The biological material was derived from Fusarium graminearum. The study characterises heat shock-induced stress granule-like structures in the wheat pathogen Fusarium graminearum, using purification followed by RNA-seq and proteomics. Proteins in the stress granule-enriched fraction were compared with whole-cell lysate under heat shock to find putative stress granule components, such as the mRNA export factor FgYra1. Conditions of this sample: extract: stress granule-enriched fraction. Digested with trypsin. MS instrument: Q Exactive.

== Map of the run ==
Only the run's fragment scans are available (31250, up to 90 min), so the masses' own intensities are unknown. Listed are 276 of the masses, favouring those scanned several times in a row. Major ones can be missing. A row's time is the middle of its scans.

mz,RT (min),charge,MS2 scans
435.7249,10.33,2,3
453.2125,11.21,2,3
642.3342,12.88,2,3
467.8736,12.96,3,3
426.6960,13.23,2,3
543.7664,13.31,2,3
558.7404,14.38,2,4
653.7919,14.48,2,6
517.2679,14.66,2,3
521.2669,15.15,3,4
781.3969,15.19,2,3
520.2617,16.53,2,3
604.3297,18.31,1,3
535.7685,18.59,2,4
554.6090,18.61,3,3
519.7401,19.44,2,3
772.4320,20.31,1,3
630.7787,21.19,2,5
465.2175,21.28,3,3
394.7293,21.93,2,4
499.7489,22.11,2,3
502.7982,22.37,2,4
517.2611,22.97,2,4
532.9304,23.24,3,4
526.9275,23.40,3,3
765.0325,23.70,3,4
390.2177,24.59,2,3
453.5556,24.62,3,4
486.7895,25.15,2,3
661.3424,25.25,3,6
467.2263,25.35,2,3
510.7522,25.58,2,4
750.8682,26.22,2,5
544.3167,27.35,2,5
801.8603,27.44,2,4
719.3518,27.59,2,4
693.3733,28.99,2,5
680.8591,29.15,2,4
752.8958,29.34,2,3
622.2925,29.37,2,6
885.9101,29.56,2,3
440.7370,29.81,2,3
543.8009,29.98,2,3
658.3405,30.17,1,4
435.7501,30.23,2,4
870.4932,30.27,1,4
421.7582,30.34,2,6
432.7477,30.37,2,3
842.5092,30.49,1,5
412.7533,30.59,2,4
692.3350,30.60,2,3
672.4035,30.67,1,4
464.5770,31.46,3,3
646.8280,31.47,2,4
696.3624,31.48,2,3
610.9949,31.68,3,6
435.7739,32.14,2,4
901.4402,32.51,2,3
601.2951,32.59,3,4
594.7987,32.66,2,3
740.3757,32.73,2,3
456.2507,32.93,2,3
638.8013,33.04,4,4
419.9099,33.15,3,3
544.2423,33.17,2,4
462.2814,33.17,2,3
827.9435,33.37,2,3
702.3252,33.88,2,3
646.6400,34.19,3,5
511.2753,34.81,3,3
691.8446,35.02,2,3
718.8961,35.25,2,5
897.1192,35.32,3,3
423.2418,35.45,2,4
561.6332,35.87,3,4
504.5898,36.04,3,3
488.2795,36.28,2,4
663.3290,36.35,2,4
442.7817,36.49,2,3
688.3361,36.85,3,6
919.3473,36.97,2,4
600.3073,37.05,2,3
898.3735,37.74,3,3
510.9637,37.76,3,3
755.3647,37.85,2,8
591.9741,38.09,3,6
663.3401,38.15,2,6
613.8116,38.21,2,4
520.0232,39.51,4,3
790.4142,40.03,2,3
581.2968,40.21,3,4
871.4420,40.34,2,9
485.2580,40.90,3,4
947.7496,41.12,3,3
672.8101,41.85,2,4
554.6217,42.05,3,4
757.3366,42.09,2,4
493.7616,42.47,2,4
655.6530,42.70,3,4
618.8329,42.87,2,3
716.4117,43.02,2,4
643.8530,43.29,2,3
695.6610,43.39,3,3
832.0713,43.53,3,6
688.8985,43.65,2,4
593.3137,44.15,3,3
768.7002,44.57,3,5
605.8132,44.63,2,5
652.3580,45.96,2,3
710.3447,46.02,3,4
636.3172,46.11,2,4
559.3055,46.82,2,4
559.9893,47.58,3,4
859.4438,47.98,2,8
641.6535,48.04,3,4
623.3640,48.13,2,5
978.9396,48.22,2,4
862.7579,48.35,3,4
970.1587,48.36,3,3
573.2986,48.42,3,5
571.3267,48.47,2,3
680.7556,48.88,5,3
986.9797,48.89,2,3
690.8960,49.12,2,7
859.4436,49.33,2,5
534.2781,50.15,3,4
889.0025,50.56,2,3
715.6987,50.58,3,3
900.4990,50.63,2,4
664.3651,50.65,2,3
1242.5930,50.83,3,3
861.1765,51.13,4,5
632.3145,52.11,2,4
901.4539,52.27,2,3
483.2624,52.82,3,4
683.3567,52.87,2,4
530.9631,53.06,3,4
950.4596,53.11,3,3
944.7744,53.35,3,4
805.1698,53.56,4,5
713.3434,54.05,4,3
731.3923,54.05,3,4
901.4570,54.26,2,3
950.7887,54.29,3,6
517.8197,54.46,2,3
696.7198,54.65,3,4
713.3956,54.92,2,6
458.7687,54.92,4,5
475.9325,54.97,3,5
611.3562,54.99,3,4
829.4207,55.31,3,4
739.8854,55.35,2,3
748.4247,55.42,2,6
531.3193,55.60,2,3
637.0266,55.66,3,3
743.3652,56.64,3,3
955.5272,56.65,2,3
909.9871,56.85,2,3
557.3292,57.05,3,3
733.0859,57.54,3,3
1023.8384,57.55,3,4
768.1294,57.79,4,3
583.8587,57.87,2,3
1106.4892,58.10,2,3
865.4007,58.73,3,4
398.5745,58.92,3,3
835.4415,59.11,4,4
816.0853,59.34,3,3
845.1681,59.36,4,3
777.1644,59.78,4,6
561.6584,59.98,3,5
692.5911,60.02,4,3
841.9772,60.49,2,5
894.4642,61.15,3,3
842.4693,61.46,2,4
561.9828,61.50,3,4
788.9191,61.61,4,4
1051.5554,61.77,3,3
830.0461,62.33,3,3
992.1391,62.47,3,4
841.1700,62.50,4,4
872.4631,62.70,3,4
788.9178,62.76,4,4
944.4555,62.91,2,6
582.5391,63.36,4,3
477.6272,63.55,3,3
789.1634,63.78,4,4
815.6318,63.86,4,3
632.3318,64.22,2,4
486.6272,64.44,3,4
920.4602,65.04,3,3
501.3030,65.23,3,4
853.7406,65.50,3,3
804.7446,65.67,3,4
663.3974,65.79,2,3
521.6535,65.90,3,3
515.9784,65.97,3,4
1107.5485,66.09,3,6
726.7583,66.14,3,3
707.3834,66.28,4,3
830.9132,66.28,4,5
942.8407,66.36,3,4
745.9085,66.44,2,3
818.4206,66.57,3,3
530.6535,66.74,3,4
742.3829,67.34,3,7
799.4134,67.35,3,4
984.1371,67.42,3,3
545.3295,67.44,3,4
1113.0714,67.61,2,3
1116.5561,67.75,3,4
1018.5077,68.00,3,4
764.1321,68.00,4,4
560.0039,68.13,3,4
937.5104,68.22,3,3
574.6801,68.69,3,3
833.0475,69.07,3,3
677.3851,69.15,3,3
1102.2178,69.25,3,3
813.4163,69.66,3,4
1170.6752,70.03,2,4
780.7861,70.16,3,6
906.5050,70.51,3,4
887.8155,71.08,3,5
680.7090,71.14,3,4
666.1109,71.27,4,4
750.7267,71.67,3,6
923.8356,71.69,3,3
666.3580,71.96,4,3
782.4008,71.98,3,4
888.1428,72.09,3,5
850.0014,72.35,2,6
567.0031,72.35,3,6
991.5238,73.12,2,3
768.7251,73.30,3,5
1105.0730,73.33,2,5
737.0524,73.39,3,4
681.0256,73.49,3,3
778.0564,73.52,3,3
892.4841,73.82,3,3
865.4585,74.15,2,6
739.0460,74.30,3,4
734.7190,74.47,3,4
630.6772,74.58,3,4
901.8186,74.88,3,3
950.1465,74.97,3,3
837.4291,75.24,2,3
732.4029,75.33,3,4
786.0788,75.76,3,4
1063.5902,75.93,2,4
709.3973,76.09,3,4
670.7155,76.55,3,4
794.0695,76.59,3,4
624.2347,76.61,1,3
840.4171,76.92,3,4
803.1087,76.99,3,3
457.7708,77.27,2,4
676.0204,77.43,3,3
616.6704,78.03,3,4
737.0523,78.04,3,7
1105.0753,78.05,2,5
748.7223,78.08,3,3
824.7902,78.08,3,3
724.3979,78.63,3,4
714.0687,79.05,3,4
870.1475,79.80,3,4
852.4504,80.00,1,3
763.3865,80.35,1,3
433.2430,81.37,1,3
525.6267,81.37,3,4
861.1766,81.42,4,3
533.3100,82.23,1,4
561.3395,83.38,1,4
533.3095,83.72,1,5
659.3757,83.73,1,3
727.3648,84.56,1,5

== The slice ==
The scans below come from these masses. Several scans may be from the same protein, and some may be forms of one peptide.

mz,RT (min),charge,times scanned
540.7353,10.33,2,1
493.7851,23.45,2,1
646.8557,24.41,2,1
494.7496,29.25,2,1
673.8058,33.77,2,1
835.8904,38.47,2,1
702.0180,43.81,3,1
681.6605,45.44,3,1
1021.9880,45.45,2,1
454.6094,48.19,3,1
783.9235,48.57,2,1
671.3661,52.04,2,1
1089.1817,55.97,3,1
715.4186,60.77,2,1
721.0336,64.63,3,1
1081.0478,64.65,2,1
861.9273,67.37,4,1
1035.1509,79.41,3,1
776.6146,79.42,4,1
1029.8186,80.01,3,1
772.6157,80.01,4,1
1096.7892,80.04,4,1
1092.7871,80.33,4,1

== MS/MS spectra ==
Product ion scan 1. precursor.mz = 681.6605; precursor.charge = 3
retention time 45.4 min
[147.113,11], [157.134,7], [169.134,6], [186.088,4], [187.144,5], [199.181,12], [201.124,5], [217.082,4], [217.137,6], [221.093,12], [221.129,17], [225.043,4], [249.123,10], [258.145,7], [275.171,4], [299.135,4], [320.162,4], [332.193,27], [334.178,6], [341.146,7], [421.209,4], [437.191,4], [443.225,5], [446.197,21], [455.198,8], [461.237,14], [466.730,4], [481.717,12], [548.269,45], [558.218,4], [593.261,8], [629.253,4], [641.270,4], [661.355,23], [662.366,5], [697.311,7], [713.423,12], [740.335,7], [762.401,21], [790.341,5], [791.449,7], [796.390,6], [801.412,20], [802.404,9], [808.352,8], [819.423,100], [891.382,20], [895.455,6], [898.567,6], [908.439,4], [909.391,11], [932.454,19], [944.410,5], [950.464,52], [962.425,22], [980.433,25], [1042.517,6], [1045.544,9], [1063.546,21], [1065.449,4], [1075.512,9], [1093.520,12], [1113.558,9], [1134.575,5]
First choice: YGLSGDSQTALMGTLSEGQK (99%)
From: ABC transporter domain-containing protein (FG02025.1, I1RED8, Gibberella zeae)
Annotated peaks: 819.42 -> y8; 950.46 -> y9; 548.27 -> y5; 332.19 -> y3; 980.43 -> b10; 661.36 -> y6; 962.43 -> b10-H2O; 1063.55 -> y10; 762.40 -> y7; 891.38 -> b9-H2O; 801.41 -> y8-H2O; 932.45 -> y9-H2O; 461.24 -> y4; 1093.52 -> b11; 221.09 -> b2; 909.39 -> b9; 147.11 -> y1; 1075.51 -> b11-H2O; 1045.54 -> y10-H2O; 802.40 -> y8-NH3; 808.35 -> b8; 593.26 -> b6; 258.15 -> y2-NH3; 334.18 -> b3; 201.12 -> internal-LS; 1134.58 -> y11; 790.34 -> b8-H2O; 443.23 -> y4-H2O; 275.17 -> y2; 421.21 -> b4; 217.08 -> internal-SE; 186.09 -> internal-GQ; 466.73 -> y9-H2O²⁺

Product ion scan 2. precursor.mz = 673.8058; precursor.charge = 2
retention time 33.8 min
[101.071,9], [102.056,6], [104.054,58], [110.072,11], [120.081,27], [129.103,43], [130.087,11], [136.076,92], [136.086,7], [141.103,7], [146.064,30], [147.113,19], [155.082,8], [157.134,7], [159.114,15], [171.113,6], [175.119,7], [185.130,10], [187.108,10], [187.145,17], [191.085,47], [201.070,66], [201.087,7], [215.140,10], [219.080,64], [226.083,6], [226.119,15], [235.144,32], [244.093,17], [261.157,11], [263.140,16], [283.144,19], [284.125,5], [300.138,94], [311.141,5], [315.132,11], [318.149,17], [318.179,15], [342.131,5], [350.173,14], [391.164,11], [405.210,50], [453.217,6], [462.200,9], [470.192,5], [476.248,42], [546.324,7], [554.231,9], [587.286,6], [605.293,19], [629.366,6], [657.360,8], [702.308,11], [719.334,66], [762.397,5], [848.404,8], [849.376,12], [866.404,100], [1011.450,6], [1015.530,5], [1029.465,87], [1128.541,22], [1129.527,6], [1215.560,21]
First choice: MSVYFNEASGNK (99%)
From: Tubulin beta chain (TUB2, Q4HZS8, Gibberella zeae)
Annotated peaks: 866.40 -> y8; 300.14 -> b3-H2O; 136.08 -> imm(Y); 1029.47 -> y9; 719.33 -> y7; 201.07 -> b2-H2O; 219.08 -> b2; 104.05 -> imm(M); 405.21 -> y4; 191.09 -> a2; 129.10 -> y1-H2O; 476.25 -> y5; 235.14 -> internal-VY-CO; 120.08 -> imm(F); 1128.54 -> y10; 1215.56 -> y11; 605.29 -> y6; 283.14 -> internal-YF-CO; 147.11 -> y1; 318.15 -> b3; 244.09 -> internal-NE; 263.14 -> internal-VY; 159.11 -> internal-SV-CO; 318.18 -> y3; 350.17 -> internal-SVY; 849.38 -> y8-NH3; 391.16 -> internal-FNE; 702.31 -> y7-NH3; 315.13 -> internal-NEA; 261.16 -> y2; 130.09 -> y1-NH3; 187.11 -> internal-SV; 462.20 -> internal-FNEA; 201.09 -> internal-EA; 102.06 -> imm(E); 226.08 -> internal-NE-H2O; 1011.45 -> y9-H2O; 587.29 -> y6-H2O; 311.14 -> internal-YF

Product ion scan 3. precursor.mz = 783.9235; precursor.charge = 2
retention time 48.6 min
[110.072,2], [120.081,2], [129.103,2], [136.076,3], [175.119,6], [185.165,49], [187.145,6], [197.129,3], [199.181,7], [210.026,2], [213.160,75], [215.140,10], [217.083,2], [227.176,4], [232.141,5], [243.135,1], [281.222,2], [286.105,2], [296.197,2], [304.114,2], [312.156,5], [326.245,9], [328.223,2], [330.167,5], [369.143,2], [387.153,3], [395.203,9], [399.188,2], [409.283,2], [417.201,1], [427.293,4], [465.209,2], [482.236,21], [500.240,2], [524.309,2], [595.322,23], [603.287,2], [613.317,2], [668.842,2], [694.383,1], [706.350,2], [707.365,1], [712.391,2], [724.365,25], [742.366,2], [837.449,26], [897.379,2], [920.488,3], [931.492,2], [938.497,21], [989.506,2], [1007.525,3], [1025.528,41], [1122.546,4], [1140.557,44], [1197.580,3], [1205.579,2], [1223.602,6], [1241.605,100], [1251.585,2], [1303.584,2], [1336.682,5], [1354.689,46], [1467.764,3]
First choice: VLITDSTLELSYGR (99%)
From: ABC transporter domain-containing protein (FG02025.1, I1RED8, Gibberella zeae)
Annotated peaks: 1241.61 -> y11; 213.16 -> b2; 185.17 -> a2; 1354.69 -> y12; 1140.56 -> y10; 1025.53 -> y9; 837.45 -> y7; 724.37 -> y6; 595.32 -> y5; 938.50 -> y8; 482.24 -> y4; 215.14 -> internal-IT; 326.25 -> b3; 395.20 -> y3; 199.18 -> internal-LI-CO; 175.12 -> y1; 1223.60 -> y11-H2O; 187.15 -> internal-IT-CO; 312.16 -> internal-ITD-H2O; 232.14 -> y2; 1336.68 -> y12-H2O; 330.17 -> internal-ITD; 427.29 -> b4; 1122.55 -> y10-H2O; 227.18 -> internal-LI; 1007.53 -> y9-H2O; 136.08 -> imm(Y); 1467.76 -> y13; 920.49 -> y8-H2O; 197.13 -> internal-IT-H2O; 304.11 -> internal-TDS; 668.84 -> y12-H2O²⁺; 328.22 -> internal-LIT; 409.28 -> b4-H2O; 465.21 -> y4-NH3; 217.08 -> internal-TD; 286.11 -> internal-TDS-H2O; 712.39 -> b7-H2O; 706.35 -> y6-H2O; 524.31 -> b5-H2O; 417.20 -> internal-ITDS; 243.14 -> internal-LE

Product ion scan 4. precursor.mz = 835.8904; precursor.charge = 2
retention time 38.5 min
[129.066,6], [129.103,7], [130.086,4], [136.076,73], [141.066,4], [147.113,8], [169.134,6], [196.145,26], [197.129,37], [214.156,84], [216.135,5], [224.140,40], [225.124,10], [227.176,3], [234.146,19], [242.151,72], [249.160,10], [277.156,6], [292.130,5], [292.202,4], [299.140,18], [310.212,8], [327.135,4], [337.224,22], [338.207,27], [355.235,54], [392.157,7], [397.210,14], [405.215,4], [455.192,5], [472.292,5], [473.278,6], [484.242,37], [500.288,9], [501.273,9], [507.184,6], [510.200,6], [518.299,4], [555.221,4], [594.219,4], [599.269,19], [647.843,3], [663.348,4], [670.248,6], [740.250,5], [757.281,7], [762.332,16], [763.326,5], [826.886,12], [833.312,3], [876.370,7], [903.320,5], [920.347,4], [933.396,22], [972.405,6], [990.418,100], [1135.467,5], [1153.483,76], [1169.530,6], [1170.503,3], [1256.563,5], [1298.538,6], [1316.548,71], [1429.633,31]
First choice: QLIYYGGNYDSYSK (99%)
From: ABC transporter domain-containing protein (FG02025.1, I1RED8, Gibberella zeae)
Annotated peaks: 990.42 -> y9; 214.16 -> a2; 1153.48 -> y10; 136.08 -> imm(Y); 242.15 -> b2; 1316.55 -> y11; 355.24 -> b3; 224.14 -> b2-H2O; 484.24 -> y4; 1429.63 -> y12; 338.21 -> b3-NH3; 337.22 -> b3-H2O; 933.40 -> y8; 234.15 -> y2; 599.27 -> y5; 299.14 -> internal-YY-CO; 762.33 -> y6; 397.21 -> y3; 826.89 -> prec-H2O²⁺; 249.16 -> internal-IY-CO; 225.12 -> b2-NH3; 500.29 -> b4-H2O; 501.27 -> b4-NH3; 147.11 -> y1; 129.10 -> y1-H2O; 392.16 -> internal-YGGN; 876.37 -> y7; 277.16 -> internal-IY; 1298.54 -> y11-H2O; 972.41 -> y9-H2O; 1169.53 -> b10-H2O; 1135.47 -> y10-H2O; 216.14 -> y2-H2O; 1256.56 -> b11-H2O; 327.14 -> internal-YY; 518.30 -> b4; 130.09 -> y1-NH3; 663.35 -> b5-H2O; 1170.50 -> b10-NH3; 227.18 -> internal-LI

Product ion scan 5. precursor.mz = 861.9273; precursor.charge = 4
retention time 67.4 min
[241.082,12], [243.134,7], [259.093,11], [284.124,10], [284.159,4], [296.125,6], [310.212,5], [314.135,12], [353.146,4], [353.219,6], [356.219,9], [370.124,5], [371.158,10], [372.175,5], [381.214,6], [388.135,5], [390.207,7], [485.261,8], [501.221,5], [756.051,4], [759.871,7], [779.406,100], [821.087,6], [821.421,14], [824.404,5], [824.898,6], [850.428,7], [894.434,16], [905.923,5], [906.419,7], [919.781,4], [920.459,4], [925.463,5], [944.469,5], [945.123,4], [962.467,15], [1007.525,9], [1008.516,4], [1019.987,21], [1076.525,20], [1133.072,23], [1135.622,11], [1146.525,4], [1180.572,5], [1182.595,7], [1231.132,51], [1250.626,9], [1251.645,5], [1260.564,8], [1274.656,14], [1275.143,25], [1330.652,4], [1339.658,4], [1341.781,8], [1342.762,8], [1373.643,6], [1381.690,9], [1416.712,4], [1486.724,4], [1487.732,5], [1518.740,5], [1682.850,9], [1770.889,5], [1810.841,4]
First choice: LLEEEGPESPVLLDLYEHMDKLDPSTFATR (99%)
From: ABC transporter domain-containing protein (FG02025.1, I1RED8, Gibberella zeae)
Annotated peaks: 779.41 -> y7; 1231.13 -> y21²⁺; 1133.07 -> y19²⁺; 1019.99 -> y17²⁺; 1076.53 -> y18²⁺; 894.43 -> y8; 962.47 -> y16²⁺; 821.42 -> y21³⁺ M+1; 1274.66 -> y22²⁺; 314.14 -> internal-PES; 241.08 -> internal-EE-H2O; 259.09 -> internal-EE; 1135.62 -> y10; 371.16 -> internal-GPES; 284.12 -> internal-EGP; 1007.53 -> y9; 1381.69 -> y12; 1250.63 -> y11; 356.22 -> b3; 485.26 -> b4; 1182.60 -> y20²⁺; 759.87 -> y13²⁺; 906.42 -> y15²⁺ M+1; 390.21 -> y7²⁺; 243.13 -> internal-LE; 821.09 -> y21³⁺; 1373.64 -> b24-NH3²⁺; 296.13 -> internal-PES-H2O; 388.14 -> internal-EEE; 372.18 -> internal-LEE; 925.46 -> y24³⁺; 370.12 -> internal-EEE-H2O; 905.92 -> y15²⁺; 310.21 -> internal-PVL; 824.40 -> y14²⁺; 501.22 -> internal-LEEE; 1180.57 -> b11; 1518.74 -> y13; 944.47 -> y25³⁺; 1416.71 -> b25-H2O²⁺; 284.16 -> internal-SPV; 1810.84 -> y15; 1330.65 -> y23-NH3²⁺; 1146.53 -> b20-H2O²⁺

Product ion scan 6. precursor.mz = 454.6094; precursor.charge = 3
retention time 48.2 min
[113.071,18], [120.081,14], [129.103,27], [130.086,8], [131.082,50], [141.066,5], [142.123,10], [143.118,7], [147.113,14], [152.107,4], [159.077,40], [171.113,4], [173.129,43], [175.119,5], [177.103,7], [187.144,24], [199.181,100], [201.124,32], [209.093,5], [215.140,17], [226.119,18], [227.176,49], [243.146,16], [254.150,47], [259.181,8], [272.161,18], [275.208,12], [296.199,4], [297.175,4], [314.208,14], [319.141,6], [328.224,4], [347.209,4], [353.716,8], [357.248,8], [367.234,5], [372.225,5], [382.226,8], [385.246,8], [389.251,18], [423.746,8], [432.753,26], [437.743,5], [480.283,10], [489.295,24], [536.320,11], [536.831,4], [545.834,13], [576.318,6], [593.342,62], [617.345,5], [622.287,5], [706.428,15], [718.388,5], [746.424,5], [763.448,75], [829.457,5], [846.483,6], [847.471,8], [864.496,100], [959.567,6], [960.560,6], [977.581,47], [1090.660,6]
First choice: ASLILTGLGFNKK (99%)
From: ABC transporter domain-containing protein (FG02025.1, I1RED8, Gibberella zeae)
Annotated peaks: 864.50 -> y8; 199.18 -> internal-LI-CO; 763.45 -> y7; 593.34 -> y5; 131.08 -> a2; 227.18 -> internal-LI; 254.15 -> b3-H2O; 977.58 -> y9; 173.13 -> internal-SL-CO; 159.08 -> b2; 201.12 -> internal-SL; 129.10 -> y1-H2O; 432.75 -> y8²⁺; 489.30 -> y9²⁺; 187.14 -> internal-LT-CO; 389.25 -> y3; 272.16 -> b3; 215.14 -> internal-LT; 243.15 -> internal-NK; 706.43 -> y6; 147.11 -> y1; 120.08 -> imm(F); 314.21 -> internal-SLI; 545.83 -> y10²⁺; 275.21 -> y2; 536.32 -> y4; 480.28 -> y9-H2O²⁺; 847.47 -> y8-NH3; 385.25 -> b4; 357.25 -> a4; 353.72 -> y6²⁺; 382.23 -> y7²⁺; 423.75 -> y8-H2O²⁺; 130.09 -> y1-NH3; 143.12 -> internal-GL-CO; 1090.66 -> y10; 960.56 -> y9-NH3; 846.48 -> y8-H2O; 959.57 -> y9-H2O; 576.32 -> y5-NH3; 319.14 -> internal-GFN; 746.42 -> y7-NH3; 141.07 -> b2-H2O; 367.23 -> b4-H2O; 372.23 -> y3-NH3; 171.11 -> internal-GL; 536.83 -> y10-H2O²⁺; 328.22 -> internal-ILT; 297.18 -> y5²⁺; 296.20 -> internal-SLI-H2O

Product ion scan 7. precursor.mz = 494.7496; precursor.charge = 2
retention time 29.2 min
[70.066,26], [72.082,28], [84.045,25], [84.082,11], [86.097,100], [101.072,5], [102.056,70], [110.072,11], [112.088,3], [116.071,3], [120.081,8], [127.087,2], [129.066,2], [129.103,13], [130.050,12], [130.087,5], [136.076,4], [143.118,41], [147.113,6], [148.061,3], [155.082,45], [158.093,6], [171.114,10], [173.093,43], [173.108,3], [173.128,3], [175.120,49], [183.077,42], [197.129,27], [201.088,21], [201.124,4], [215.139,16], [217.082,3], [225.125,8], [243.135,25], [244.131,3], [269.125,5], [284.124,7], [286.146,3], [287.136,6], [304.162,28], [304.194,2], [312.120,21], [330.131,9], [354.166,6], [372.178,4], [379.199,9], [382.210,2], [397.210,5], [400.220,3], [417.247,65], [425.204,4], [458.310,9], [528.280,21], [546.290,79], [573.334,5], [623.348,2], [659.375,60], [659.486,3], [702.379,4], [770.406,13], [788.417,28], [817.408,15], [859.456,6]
First choice: EAELELER (99%)
From: ABC transporter domain-containing protein (FG02025.1, I1RED8, Gibberella zeae)
Annotated peaks: 86.10 -> imm(L/I); 546.29 -> y4; 102.06 -> a1; 417.25 -> y3; 659.38 -> y5; 175.12 -> y1; 173.09 -> a2; 183.08 -> b2-H2O; 304.16 -> y2; 788.42 -> y6; 84.05 -> imm(E-H2O); 243.14 -> internal-EL; 312.12 -> b3-H2O; 528.28 -> y4-H2O; 201.09 -> b2; 215.14 -> internal-EL-CO; 770.41 -> y6-H2O; 330.13 -> b3; 225.13 -> internal-EL-H2O; 859.46 -> y7; 354.17 -> internal-ELE-H2O; 158.09 -> y1-NH3; 287.14 -> y2-NH3; 425.20 -> b4-H2O; 372.18 -> internal-ELE; 400.22 -> y3-NH3; 112.09 -> imm(R-NH3)

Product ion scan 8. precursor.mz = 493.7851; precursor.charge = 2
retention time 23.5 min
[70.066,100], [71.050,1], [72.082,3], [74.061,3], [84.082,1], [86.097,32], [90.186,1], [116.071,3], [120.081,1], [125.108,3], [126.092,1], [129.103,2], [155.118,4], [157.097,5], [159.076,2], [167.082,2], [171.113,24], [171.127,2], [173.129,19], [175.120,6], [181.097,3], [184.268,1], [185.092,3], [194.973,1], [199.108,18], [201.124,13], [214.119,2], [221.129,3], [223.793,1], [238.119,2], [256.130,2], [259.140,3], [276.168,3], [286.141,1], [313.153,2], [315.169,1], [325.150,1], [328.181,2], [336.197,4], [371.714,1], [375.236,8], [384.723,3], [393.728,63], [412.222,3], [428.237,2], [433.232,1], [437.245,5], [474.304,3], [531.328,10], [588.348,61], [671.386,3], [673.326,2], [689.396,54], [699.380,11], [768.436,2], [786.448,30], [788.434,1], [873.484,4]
First choice: LSPTGGVVTR (99%)
From: ABC transporter domain-containing protein (FG02025.1, I1RED8, Gibberella zeae)
Annotated peaks: 70.07 -> imm(P); 393.73 -> y8²⁺; 588.35 -> y6; 689.40 -> y7; 86.10 -> imm(L/I); 786.45 -> y8; 171.11 -> internal-PT-CO; 173.13 -> a2; 199.11 -> internal-PT; 201.12 -> b2; 531.33 -> y5; 375.24 -> y3; 175.12 -> y1; 157.10 -> internal-GV; 437.25 -> y9²⁺; 336.20 -> y7-H2O²⁺; 873.48 -> y9; 259.14 -> y2-NH3; 474.30 -> y4; 185.09 -> internal-SP; 671.39 -> y7-H2O; 74.06 -> imm(T); 276.17 -> y2; 412.22 -> internal-PTGGV; 72.08 -> imm(V); 384.72 -> y8-H2O²⁺; 181.10 -> internal-PT-H2O; 768.44 -> y8-H2O; 238.12 -> internal-PTG-H2O; 256.13 -> internal-PTG; 129.10 -> internal-GV-CO; 428.24 -> y9-H2O²⁺; 313.15 -> internal-PTGG; 159.08 -> internal-TG; 167.08 -> internal-SP-H2O; 214.12 -> internal-GGV; 286.14 -> internal-SPT; 315.17 -> internal-TGGV

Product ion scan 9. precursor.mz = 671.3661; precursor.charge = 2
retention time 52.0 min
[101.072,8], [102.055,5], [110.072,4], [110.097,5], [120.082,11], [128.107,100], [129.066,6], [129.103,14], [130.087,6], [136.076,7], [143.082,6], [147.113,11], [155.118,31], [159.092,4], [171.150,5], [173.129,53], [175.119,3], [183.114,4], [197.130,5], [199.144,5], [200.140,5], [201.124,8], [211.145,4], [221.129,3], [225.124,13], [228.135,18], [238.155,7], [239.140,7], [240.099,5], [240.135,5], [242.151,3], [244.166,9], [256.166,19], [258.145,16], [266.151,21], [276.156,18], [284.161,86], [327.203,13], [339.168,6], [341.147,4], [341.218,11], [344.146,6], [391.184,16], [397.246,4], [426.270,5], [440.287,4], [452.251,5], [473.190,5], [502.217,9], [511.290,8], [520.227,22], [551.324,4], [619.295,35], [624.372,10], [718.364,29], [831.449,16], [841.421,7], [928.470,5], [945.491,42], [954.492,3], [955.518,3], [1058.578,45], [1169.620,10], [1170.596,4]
First choice: (+42.01)-LQINLVVEDEK (85%)
From: Elongation factor 1-beta (FUG_LOCUS257877, A0A2H3FTD3, Gibberella zeae)
Annotated peaks: 128.11 -> a1; 284.16 -> b2; 1058.58 -> y9; 945.49 -> y8; 619.30 -> y5; 718.36 -> y6; 520.23 -> y4; 266.15 -> b2-H2O; 256.17 -> a2; 276.16 -> y2; 228.14 -> internal-IN; 258.15 -> y2-H2O; 391.18 -> y3; 831.45 -> y7; 129.10 -> y1-H2O; 327.20 -> internal-NLV; 147.11 -> y1; 341.22 -> internal-INL; 624.37 -> b5; 502.22 -> y4-H2O; 101.07 -> imm(Q); 511.29 -> b4; 130.09 -> y1-NH3; 344.15 -> internal-VED; 426.27 -> internal-NLVV; 171.15 -> internal-VV-CO; 199.14 -> internal-VV; 473.19 -> internal-VEDE; 928.47 -> y8-NH3; 200.14 -> internal-IN-CO; 102.06 -> imm(E); 440.29 -> internal-INLV; 397.25 -> b3; 242.15 -> internal-QI

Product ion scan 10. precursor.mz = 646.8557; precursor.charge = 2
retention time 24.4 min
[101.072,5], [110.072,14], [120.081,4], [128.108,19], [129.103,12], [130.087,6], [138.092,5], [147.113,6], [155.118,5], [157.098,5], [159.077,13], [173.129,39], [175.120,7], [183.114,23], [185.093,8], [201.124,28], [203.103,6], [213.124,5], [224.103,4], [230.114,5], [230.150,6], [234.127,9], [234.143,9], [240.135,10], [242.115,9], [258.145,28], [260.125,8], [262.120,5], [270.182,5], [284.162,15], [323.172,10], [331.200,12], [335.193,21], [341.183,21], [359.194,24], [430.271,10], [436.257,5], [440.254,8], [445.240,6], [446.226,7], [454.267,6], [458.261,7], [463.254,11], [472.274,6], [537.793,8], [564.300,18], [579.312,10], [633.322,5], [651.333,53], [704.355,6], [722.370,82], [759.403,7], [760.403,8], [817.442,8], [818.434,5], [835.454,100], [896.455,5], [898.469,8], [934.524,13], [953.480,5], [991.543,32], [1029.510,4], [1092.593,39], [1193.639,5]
First choice: VTTGVLASTQTSK (99%)
From: ABC transporter domain-containing protein (FG02025.1, I1RED8, Gibberella zeae)
Annotated peaks: 835.45 -> y8; 722.37 -> y7; 651.33 -> y6; 1092.59 -> y11; 173.13 -> a2; 991.54 -> y10; 201.12 -> b2; 258.15 -> internal-TGV; 359.19 -> b4; 183.11 -> b2-H2O; 335.19 -> y3; 341.18 -> b4-H2O; 564.30 -> y5; 284.16 -> b3-H2O; 934.52 -> y9; 159.08 -> internal-TG; 129.10 -> y1-H2O; 331.20 -> a4; 463.25 -> y4; 240.14 -> internal-TGV-H2O; 242.12 -> internal-TTG-H2O; 234.14 -> y2; 185.09 -> internal-TT-H2O; 260.13 -> internal-TTG; 440.25 -> b5-H2O; 537.79 -> y11-H2O²⁺; 817.44 -> y8-H2O; 446.23 -> y4-NH3; 458.26 -> b5; 130.09 -> y1-NH3; 203.10 -> internal-TT; 147.11 -> y1; 704.36 -> y7-H2O; 445.24 -> y4-H2O; 270.18 -> internal-GVL; 157.10 -> internal-GV; 101.07 -> imm(Q); 230.11 -> internal-TQ; 818.43 -> y8-NH3; 633.32 -> y6-H2O; 1193.64 -> y12

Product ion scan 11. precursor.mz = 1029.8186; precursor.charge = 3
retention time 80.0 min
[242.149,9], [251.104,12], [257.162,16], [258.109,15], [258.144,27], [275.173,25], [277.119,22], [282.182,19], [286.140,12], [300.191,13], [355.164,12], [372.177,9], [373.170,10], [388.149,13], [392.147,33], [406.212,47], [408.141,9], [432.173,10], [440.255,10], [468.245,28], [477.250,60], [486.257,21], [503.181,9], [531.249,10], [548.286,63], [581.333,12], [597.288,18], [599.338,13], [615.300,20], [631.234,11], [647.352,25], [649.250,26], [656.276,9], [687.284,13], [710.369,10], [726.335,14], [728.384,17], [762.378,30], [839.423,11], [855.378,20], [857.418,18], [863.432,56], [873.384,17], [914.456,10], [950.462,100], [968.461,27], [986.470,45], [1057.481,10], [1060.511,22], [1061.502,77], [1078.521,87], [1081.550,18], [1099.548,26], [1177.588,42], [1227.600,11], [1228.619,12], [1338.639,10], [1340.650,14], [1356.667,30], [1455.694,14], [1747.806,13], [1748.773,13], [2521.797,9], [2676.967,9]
First choice: ISVADLEEEIQEFEDYVQSTDVAAMQK (99%)
From: Elongation factor 1-beta (FUG_LOCUS257877, A0A2H3FTD3, Gibberella zeae)
Annotated peaks: 950.46 -> y9; 1078.52 -> y10; 1061.50 -> y10-NH3; 548.29 -> y5; 477.25 -> y4; 863.43 -> y8; 406.21 -> y3; 986.47 -> b9; 1177.59 -> y11; 392.15 -> internal-FED; 1356.67 -> b12; 762.38 -> y7; 468.25 -> b5-H2O; 968.46 -> b9-H2O; 258.14 -> y2-NH3; 1099.55 -> b10; 647.35 -> y6; 275.17 -> y2; 1060.51 -> y10-H2O; 277.12 -> internal-EF; 486.26 -> b5; 282.18 -> b3-H2O; 857.42 -> b8; 1081.55 -> b10-H2O; 728.38 -> b7; 257.16 -> y2-H2O; 258.11 -> internal-QE; 1340.65 -> y12; 1455.69 -> y13; 1747.81 -> b15; 599.34 -> b6; 300.19 -> b3; 581.33 -> b6-H2O; 286.14 -> internal-VAD; 839.42 -> b8-H2O; 1227.60 -> b11; 531.25 -> y10-NH3²⁺; 1338.64 -> b12-H2O; 710.37 -> b7-H2O; 373.17 -> internal-SVAD; 432.17 -> internal-QSTD; 242.15 -> internal-IQ; 408.14 -> internal-EDY; 372.18 -> internal-LEE

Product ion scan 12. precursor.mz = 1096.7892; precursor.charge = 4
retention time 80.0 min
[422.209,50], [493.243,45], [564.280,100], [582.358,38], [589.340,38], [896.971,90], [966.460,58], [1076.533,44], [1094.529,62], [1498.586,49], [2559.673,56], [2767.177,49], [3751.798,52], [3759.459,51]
First choice: LQINLVVEDEKISVADLEEEIQEFEDYVQSTDVAAM(+15.99)QK (60%)
From: Elongation factor 1-beta (FUG_LOCUS257877, A0A2H3FTD3, Gibberella zeae), if the peptide is right
Annotated peaks: 564.28 -> y5; 1094.53 -> y10; 966.46 -> y9; 422.21 -> y3; 493.24 -> y4; 582.36 -> b5

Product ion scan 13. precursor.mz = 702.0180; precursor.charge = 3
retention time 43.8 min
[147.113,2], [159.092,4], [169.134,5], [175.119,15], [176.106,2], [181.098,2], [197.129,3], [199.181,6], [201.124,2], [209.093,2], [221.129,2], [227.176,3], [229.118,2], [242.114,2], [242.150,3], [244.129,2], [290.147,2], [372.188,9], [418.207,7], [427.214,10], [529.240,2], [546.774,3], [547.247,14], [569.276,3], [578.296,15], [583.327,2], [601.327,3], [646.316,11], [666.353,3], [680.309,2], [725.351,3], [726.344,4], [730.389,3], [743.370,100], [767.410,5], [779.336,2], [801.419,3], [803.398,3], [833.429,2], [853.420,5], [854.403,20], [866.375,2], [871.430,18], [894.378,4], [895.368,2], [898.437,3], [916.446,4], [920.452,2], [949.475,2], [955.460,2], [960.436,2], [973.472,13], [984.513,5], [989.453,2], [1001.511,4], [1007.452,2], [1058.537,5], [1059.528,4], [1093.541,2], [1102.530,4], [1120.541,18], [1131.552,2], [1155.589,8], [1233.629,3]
First choice: ILDKMEADGFIQPVEQDR (99%)
From: ABC transporter domain-containing protein (FG02025.1, I1RED8, Gibberella zeae)
Annotated peaks: 743.37 -> y6; 854.40 -> y7-NH3; 1120.54 -> b10; 871.43 -> y7; 175.12 -> y1; 547.25 -> y4; 973.47 -> b9; 646.32 -> y5; 427.21 -> y7-H2O²⁺; 372.19 -> y6²⁺; 418.21 -> y3; 199.18 -> a2; 169.13 -> internal-PV-CO; 853.42 -> y7-H2O; 984.51 -> y8; 916.45 -> b8; 726.34 -> y6-NH3; 1102.53 -> b10-H2O; 242.15 -> internal-IQ; 801.42 -> b7; 227.18 -> b2; 1233.63 -> b11; 197.13 -> internal-PV; 898.44 -> b8-H2O; 730.39 -> b6; 955.46 -> b9-H2O; 244.13 -> internal-DK; 201.12 -> internal-LD-CO; 529.24 -> y4-H2O; 290.15 -> y2; 229.12 -> internal-LD; 583.33 -> b5-H2O

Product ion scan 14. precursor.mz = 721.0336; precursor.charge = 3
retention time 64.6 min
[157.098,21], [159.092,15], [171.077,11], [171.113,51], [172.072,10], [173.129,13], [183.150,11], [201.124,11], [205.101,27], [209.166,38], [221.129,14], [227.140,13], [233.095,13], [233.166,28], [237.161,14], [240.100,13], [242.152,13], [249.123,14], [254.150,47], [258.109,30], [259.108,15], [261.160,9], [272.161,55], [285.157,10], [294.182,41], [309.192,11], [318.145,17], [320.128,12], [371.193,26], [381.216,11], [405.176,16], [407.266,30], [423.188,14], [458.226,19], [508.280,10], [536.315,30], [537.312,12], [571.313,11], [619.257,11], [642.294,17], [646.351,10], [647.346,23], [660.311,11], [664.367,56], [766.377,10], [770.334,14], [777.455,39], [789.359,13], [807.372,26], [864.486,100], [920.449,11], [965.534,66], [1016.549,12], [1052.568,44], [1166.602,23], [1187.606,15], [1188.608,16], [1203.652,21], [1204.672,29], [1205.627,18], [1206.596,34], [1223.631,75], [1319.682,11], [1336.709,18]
First choice: GLTMSSTFIGNSTSIQELFK (99%)
From: Tubulin beta chain (TUB2, Q4HZS8, Gibberella zeae)
Annotated peaks: 864.49 -> y7; 1223.63 -> y11; 965.53 -> y8; 664.37 -> y5; 272.16 -> b3; 171.11 -> b2; 254.15 -> b3-H2O; 1052.57 -> y9; 294.18 -> y2; 777.46 -> y6; 1206.60 -> y11-NH3; 258.11 -> internal-QE; 536.32 -> y4; 407.27 -> y3; 233.17 -> internal-FI-CO; 205.10 -> internal-TM-CO; 807.37 -> b8-H2O; 371.19 -> internal-IQE; 1166.60 -> y10; 647.35 -> y5-NH3; 458.23 -> internal-SIQE; 1336.71 -> y12; 1205.63 -> y11-H2O; 423.19 -> internal-SSTF; 249.12 -> internal-TF; 221.13 -> internal-TF-CO; 173.13 -> internal-SI-CO; 240.10 -> internal-QE-H2O; 233.10 -> internal-TM; 242.15 -> internal-IQ; 320.13 -> internal-TMS; 660.31 -> b7-H2O; 201.12 -> internal-SI; 920.45 -> b9-H2O; 1319.68 -> y12-NH3; 285.16 -> internal-IGN; 172.07 -> internal-GN; 646.35 -> y5-H2O; 261.16 -> internal-FI

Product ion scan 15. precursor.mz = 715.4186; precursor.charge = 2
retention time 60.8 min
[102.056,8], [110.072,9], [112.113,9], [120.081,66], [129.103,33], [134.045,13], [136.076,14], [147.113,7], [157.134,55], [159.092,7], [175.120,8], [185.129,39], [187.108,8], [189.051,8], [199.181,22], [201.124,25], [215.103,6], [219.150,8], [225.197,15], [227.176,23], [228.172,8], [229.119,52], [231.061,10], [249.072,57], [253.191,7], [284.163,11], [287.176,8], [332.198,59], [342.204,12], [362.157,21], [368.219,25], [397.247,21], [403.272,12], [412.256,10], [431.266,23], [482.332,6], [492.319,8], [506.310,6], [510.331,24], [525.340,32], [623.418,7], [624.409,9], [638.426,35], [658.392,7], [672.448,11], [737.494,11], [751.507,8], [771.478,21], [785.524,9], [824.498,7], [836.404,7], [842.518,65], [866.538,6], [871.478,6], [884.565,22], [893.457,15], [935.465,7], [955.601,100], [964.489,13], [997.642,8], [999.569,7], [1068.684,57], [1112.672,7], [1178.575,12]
First choice: ALFVKPSVLLLDD (99%)
From: ABC transporter domain-containing protein (FG02025.1, I1RED8, Gibberella zeae)
Annotated peaks: 955.60 -> b9; 120.08 -> imm(F); 842.52 -> b8; 332.20 -> b3; 249.07 -> y2; 1068.68 -> b10; 157.13 -> a2; 229.12 -> internal-LD; 185.13 -> b2; 201.12 -> internal-LD-CO; 510.33 -> internal-PSVLL; 227.18 -> internal-LL; 431.27 -> b4; 199.18 -> internal-LL-CO; 362.16 -> y3; 397.25 -> internal-PSVL; 134.05 -> y1; 342.20 -> internal-LLD; 403.27 -> a4; 284.16 -> internal-PSV; 231.06 -> y2-H2O; 412.26 -> internal-VKPS; 187.11 -> internal-SV; 228.17 -> internal-VK; 824.50 -> b8-H2O; 999.57 -> y9; 623.42 -> internal-PSVLLL; 871.48 -> y8

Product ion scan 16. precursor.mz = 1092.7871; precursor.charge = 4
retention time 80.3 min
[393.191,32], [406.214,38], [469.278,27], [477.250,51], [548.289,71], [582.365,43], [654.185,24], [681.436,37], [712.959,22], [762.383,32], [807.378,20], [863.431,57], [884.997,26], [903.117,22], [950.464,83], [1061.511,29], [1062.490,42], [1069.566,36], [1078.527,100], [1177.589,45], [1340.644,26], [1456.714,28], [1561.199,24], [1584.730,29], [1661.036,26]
Relative to scan 11, the neutral mass is about 1280.69 Da heavier. Recurring here: that scan's y4, y5, y7, y8, y9, y10, y11 and y12.
First choice: LQINLVVEDEKISVADLEEEIQEFEDYVQSTDVAAMQK (90%)
From: Elongation factor 1-beta (FUG_LOCUS257877, A0A2H3FTD3, Gibberella zeae)
Annotated peaks: 1078.53 -> y10; 950.46 -> y9; 548.29 -> y5; 863.43 -> y8; 477.25 -> y4; 1177.59 -> y11; 582.37 -> b5; 406.21 -> y3; 681.44 -> b6; 1069.57 -> b19²⁺; 762.38 -> y7; 1584.73 -> y14; 1456.71 -> prec³⁺; 469.28 -> b4; 1340.64 -> y12

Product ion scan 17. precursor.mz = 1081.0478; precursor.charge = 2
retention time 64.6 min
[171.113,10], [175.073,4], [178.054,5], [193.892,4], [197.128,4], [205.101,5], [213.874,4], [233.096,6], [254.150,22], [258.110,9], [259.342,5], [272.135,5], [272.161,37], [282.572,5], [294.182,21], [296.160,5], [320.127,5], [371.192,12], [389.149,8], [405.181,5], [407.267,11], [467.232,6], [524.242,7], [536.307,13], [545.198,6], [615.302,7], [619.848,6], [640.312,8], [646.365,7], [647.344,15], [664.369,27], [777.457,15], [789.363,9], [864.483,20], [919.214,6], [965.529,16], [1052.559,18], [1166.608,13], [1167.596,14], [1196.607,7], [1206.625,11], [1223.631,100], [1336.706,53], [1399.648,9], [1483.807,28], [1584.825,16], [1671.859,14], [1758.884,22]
The same neutral mass as scan 14, at another charge and at about the same time. Recurring here: scan 14's y5, y6, y7, y8, y9, y10, y11 and y12.
First choice: GLTMSSTFIGNSTSIQELFK (99%)
From: Tubulin beta chain (TUB2, Q4HZS8, Gibberella zeae)
Annotated peaks: 1223.63 -> y11; 1336.71 -> y12; 272.16 -> b3; 1483.81 -> y13; 664.37 -> y5; 1758.88 -> y16; 254.15 -> b3-H2O; 294.18 -> y2; 864.48 -> y7; 1052.56 -> y9; 1584.83 -> y14; 965.53 -> y8; 777.46 -> y6; 647.34 -> y5-NH3; 1671.86 -> y15; 1166.61 -> y10; 536.31 -> y4; 371.19 -> internal-IQE; 407.27 -> y3; 171.11 -> b2; 258.11 -> internal-QE; 646.37 -> y5-H2O; 233.10 -> internal-TM; 320.13 -> internal-TMS; 205.10 -> internal-TM-CO; 175.07 -> internal-SS

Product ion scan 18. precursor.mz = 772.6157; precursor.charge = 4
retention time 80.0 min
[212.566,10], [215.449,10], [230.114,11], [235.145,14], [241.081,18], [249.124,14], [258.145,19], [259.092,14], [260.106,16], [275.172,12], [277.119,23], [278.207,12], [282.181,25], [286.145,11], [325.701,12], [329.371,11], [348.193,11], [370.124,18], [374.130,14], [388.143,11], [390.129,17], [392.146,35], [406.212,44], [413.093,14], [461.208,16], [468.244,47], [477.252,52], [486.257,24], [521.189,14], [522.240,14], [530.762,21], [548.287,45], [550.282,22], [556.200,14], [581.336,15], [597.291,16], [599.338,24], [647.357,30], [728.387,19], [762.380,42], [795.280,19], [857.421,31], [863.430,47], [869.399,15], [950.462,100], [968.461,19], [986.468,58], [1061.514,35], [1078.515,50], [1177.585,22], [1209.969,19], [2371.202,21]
Same neutral mass as scan 11, at another charge and at about the same time. The peaks in common include that scan's y4, y5, y6, y7, y8, y9, y10 and y11.
First choice: ISVADLEEEIQEFEDYVQSTDVAAMQK (99%)
From: Elongation factor 1-beta (FUG_LOCUS257877, A0A2H3FTD3, Gibberella zeae)
Annotated peaks: 950.46 -> y9; 986.47 -> b9; 477.25 -> y4; 1078.52 -> y10; 863.43 -> y8; 468.24 -> b5-H2O; 548.29 -> y5; 406.21 -> y3; 762.38 -> y7; 392.15 -> internal-FED; 857.42 -> b8; 647.36 -> y6; 282.18 -> b3-H2O; 599.34 -> b6; 486.26 -> b5; 277.12 -> internal-EF; 1177.59 -> y11; 530.76 -> y10-H2O²⁺; 968.46 -> b9-H2O; 728.39 -> b7; 258.15 -> y2-NH3; 241.08 -> internal-EE-H2O; 260.11 -> internal-MQ; 581.34 -> b6-H2O; 521.19 -> internal-EFED; 249.12 -> internal-EF-CO; 259.09 -> internal-EE; 275.17 -> y2

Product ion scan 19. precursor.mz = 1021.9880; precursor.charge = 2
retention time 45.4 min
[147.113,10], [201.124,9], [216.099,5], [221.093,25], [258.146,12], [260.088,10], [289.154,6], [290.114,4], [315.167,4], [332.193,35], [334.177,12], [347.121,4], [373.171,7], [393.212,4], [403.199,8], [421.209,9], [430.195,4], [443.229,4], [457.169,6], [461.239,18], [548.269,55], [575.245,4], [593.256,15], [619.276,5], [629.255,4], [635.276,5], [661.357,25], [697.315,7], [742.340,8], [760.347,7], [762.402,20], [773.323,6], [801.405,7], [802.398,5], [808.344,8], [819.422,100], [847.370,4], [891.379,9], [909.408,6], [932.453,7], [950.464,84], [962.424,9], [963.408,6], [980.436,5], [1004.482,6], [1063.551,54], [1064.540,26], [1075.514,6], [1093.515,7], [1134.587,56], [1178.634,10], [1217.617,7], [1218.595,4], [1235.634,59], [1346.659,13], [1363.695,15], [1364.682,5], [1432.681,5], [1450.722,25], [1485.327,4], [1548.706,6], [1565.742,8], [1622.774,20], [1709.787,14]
The same neutral mass as scan 1, at another charge and at about the same time. The peaks in common include that scan's y4, y5, y6, y7, y8, y9, y10 and y11.
First choice: YGLSGDSQTALMGTLSEGQK (99%)
From: ABC transporter domain-containing protein (FG02025.1, I1RED8, Gibberella zeae)
Annotated peaks: 819.42 -> y8; 950.46 -> y9; 1235.63 -> y12; 1134.59 -> y11; 548.27 -> y5; 1063.55 -> y10; 332.19 -> y3; 661.36 -> y6; 1450.72 -> y14; 221.09 -> b2; 1622.77 -> y16; 762.40 -> y7; 461.24 -> y4; 593.26 -> b6; 1363.70 -> y13; 1709.79 -> y17; 1346.66 -> y13-NH3; 258.15 -> y2-NH3; 334.18 -> b3; 147.11 -> y1; 260.09 -> internal-SGD; 421.21 -> b4; 962.42 -> b10-H2O; 201.12 -> internal-LS; 891.38 -> b9-H2O; 808.34 -> b8; 403.20 -> b4-H2O; 1565.74 -> y15; 1217.62 -> y12-H2O; 373.17 -> internal-LSGD; 932.45 -> y9-H2O; 1093.52 -> b11; 801.41 -> y8-H2O; 1075.51 -> b11-H2O; 963.41 -> b10-NH3; 216.10 -> internal-SQ; 802.40 -> y8-NH3; 980.44 -> b10; 575.25 -> b6-H2O; 443.23 -> y4-H2O; 1218.60 -> y12-NH3; 393.21 -> a4; 347.12 -> internal-SGDS; 315.17 -> y3-NH3

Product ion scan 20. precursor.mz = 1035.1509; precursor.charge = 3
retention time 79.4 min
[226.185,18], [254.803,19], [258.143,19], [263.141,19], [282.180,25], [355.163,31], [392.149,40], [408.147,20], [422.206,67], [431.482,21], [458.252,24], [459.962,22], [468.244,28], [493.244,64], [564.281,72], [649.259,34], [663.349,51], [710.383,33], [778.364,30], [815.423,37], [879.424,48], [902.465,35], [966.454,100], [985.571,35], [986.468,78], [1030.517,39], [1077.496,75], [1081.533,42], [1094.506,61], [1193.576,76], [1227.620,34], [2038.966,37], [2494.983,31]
Relative to scan 11, this peptide measures about 16.00 Da heavier. Recurring here: that scan's b9 and b11. Moved by the same mass: scan 11's y3 to 422.21, y4 to 493.24, y5 to 564.28, y6 to 663.35, y8 to 879.42.
First choice: ISVADLEEEIQEFEDYVQSTDVAAM(+15.99)QK (90%)
From: Elongation factor 1-beta (FUG_LOCUS257877, A0A2H3FTD3, Gibberella zeae)
Annotated peaks: 966.45 -> y9; 986.47 -> b9; 1193.58 -> y11; 1077.50 -> y10-NH3; 564.28 -> y5; 422.21 -> y3; 493.24 -> y4; 1094.51 -> y10; 663.35 -> y6; 879.42 -> y8; 1081.53 -> b10-H2O; 1030.52 -> y10-CH4SO; 815.42 -> y8-CH4SO; 1227.62 -> b11; 468.24 -> b5-H2O; 282.18 -> b3-H2O; 258.14 -> y2-NH3

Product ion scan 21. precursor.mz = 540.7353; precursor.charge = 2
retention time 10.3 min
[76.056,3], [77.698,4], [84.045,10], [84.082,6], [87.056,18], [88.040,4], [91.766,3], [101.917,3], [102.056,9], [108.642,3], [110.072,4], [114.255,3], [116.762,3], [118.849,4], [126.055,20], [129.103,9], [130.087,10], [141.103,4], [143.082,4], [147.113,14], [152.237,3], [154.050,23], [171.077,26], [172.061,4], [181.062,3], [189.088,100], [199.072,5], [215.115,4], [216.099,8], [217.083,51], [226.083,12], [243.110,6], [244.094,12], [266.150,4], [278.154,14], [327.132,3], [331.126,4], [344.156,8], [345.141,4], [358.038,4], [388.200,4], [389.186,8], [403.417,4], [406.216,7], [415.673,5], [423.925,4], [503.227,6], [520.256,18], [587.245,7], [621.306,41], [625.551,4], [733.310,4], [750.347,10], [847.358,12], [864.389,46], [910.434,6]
First choice: SENETNQMK (99%)
From: ABC transporter domain-containing protein (FG02025.1, I1RED8, Gibberella zeae)
Annotated peaks: 189.09 -> a2; 217.08 -> b2; 864.39 -> y7; 621.31 -> y5; 520.26 -> y4; 87.06 -> imm(N); 278.15 -> y2; 147.11 -> y1; 226.08 -> internal-EN-H2O; 847.36 -> y7-NH3; 244.09 -> internal-EN; 750.35 -> y6; 130.09 -> y1-NH3; 84.05 -> imm(E-H2O); 102.06 -> imm(E); 129.10 -> y1-H2O; 389.19 -> y3-NH3; 344.16 -> internal-TNQ; 216.10 -> internal-TN; 406.22 -> y3; 503.23 -> y4-NH3; 243.11 -> internal-NQ; 84.08 -> imm(K-NH3); 199.07 -> b2-H2O; 345.14 -> internal-NET; 215.12 -> internal-NQ-CO; 388.20 -> y3-H2O; 331.13 -> b3; 327.13 -> internal-NET-H2O

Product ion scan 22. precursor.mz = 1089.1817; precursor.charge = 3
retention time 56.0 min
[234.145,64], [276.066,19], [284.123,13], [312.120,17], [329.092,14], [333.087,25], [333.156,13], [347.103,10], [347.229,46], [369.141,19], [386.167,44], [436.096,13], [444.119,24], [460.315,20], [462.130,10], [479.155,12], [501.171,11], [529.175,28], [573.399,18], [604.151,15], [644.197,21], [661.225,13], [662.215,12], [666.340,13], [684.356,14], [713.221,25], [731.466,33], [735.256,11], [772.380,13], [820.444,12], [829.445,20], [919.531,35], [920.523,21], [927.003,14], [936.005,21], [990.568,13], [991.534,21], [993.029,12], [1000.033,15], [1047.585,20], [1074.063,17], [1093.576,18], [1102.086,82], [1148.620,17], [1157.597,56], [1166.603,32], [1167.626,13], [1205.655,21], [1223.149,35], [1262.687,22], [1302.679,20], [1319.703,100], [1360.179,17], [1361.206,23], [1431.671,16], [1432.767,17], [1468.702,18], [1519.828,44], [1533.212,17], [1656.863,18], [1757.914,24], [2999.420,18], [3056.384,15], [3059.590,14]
First choice: EAEGC(+57.02)DC(+57.02)LQGFQITHSLGGGTGAGMGTLLISK (99%)
From: Tubulin beta chain (TUB2, Q4HZS8, Gibberella zeae)
Annotated peaks: 1319.70 -> y15; 1102.09 -> y23²⁺; 234.15 -> y2; 1157.60 -> y24-NH3²⁺; 347.23 -> y3; 1519.83 -> y17; 919.53 -> y9; 731.47 -> y7; 529.18 -> b5-H2O; 333.09 -> internal-GC(+57.02)D; 1757.91 -> y19; 1262.69 -> y14; 936.01 -> y20²⁺; 991.53 -> y21-NH3²⁺; 1205.66 -> y13; 644.20 -> b6-H2O; 460.32 -> y4; 1302.68 -> y26²⁺; 1047.59 -> y11; 369.14 -> b4-H2O; 276.07 -> internal-C(+57.02)D; 1468.70 -> y29²⁺; 1656.86 -> y18; 1093.58 -> y23-NH3²⁺; 573.40 -> y5; 1432.77 -> y16; 312.12 -> b3-H2O; 1148.62 -> y12; 1360.18 -> y27²⁺; 1533.21 -> y30²⁺; 1431.67 -> y28-NH3²⁺; 1000.03 -> y21²⁺; 927.00 -> y20-H2O²⁺; 329.09 -> internal-EGC(+57.02)-H2O; 990.57 -> y10; 436.10 -> internal-C(+57.02)DC(+57.02); 333.16 -> internal-QGF; 662.22 -> b6; 347.10 -> internal-EGC(+57.02); 462.13 -> internal-EGC(+57.02)D

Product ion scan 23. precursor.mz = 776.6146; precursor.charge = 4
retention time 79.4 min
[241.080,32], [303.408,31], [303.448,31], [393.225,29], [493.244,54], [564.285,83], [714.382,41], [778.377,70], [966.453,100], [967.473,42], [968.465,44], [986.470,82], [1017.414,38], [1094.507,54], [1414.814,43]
The same neutral mass as scan 20, at another charge and at about the same time. Recurring here: that scan's b9, y4, y5, y9 and y10.
First choice: ISVADLEEEIQEFEDYVQSTDVAAM(+15.99)QK (60%)
From: Elongation factor 1-beta (FUG_LOCUS257877, A0A2H3FTD3, Gibberella zeae), if the peptide is right
Annotated peaks: 966.45 -> y9; 564.29 -> y5; 986.47 -> b9; 778.38 -> y7; 493.24 -> y4; 1094.51 -> y10; 968.47 -> b9-H2O; 714.38 -> y7-CH4SO

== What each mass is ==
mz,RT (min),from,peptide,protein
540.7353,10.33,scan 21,SENETNQMK,ABC transporter domain-containing protein (I1RED8)
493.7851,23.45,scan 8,LSPTGGVVTR,ABC transporter domain-containing protein (I1RED8)
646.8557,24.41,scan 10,VTTGVLASTQTSK,ABC transporter domain-containing protein (I1RED8)
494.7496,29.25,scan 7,EAELELER,ABC transporter domain-containing protein (I1RED8)
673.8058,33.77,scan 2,MSVYFNEASGNK,TUB2
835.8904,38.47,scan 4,QLIYYGGNYDSYSK,ABC transporter domain-containing protein (I1RED8)
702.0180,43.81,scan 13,ILDKMEADGFIQPVEQDR,ABC transporter domain-containing protein (I1RED8)
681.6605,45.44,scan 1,YGLSGDSQTALMGTLSEGQK,ABC transporter domain-containing protein (I1RED8)
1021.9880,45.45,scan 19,YGLSGDSQTALMGTLSEGQK,ABC transporter domain-containing protein (I1RED8)
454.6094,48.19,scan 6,ASLILTGLGFNKK,ABC transporter domain-containing protein (I1RED8)
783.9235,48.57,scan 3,VLITDSTLELSYGR,ABC transporter domain-containing protein (I1RED8)
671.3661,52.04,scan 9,(+42.01)-LQINLVVEDEK,Elongation factor 1-beta (A0A2H3FTD3)
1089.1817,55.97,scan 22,EAEGC(+57.02)DC(+57.02)LQGFQITHSLGGGTGAGMGTLLISK,TUB2
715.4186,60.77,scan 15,ALFVKPSVLLLDD,ABC transporter domain-containing protein (I1RED8)
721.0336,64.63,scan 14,GLTMSSTFIGNSTSIQELFK,TUB2
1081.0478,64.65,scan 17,GLTMSSTFIGNSTSIQELFK,TUB2
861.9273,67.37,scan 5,LLEEEGPESPVLLDLYEHMDKLDPSTFATR,ABC transporter domain-containing protein (I1RED8)
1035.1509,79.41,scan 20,ISVADLEEEIQEFEDYVQSTDVAAM(+15.99)QK,Elongation factor 1-beta (A0A2H3FTD3)
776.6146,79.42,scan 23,ISVADLEEEIQEFEDYVQSTDVAAM(+15.99)QK (uncertain),"Elongation factor 1-beta (A0A2H3FTD3), if the peptide is right"
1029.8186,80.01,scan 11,ISVADLEEEIQEFEDYVQSTDVAAMQK,Elongation factor 1-beta (A0A2H3FTD3)
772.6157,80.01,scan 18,ISVADLEEEIQEFEDYVQSTDVAAMQK,Elongation factor 1-beta (A0A2H3FTD3)
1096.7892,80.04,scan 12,LQINLVVEDEKISVADLEEEIQEFEDYVQSTDVAAM(+15.99)QK (uncertain),"Elongation factor 1-beta (A0A2H3FTD3), if the peptide is right"
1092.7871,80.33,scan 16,LQINLVVEDEKISVADLEEEIQEFEDYVQSTDVAAMQK,Elongation factor 1-beta (A0A2H3FTD3)

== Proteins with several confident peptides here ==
- Scans 1, 3, 4, 5, 6, 7, 8, 10, 13, 15, 19 and 21: 11 peptides of ABC transporter domain-containing protein (FG02025.1, I1RED8, Gibberella zeae). These scans cover residues 72-84, 99-112, 165-172, 180-222, 244-256, 304-317, 320-328, 363-380, 449-458 and 506-525 of its 618 residues.
- Scans 2, 14, 17 and 22: 3 peptides of Tubulin beta chain (TUB2, Q4HZS8, Gibberella zeae). These scans cover residues 47-58, 123-154 and 360-379 of its 446 residues.
- Scans 9, 11, 16, 18 and 20: 3 peptides of Elongation factor 1-beta (FUG_LOCUS257877, A0A2H3FTD3, Gibberella zeae). These scans cover residues 196-233 of its 234 residues. Scans 12 and 23 may belong here too.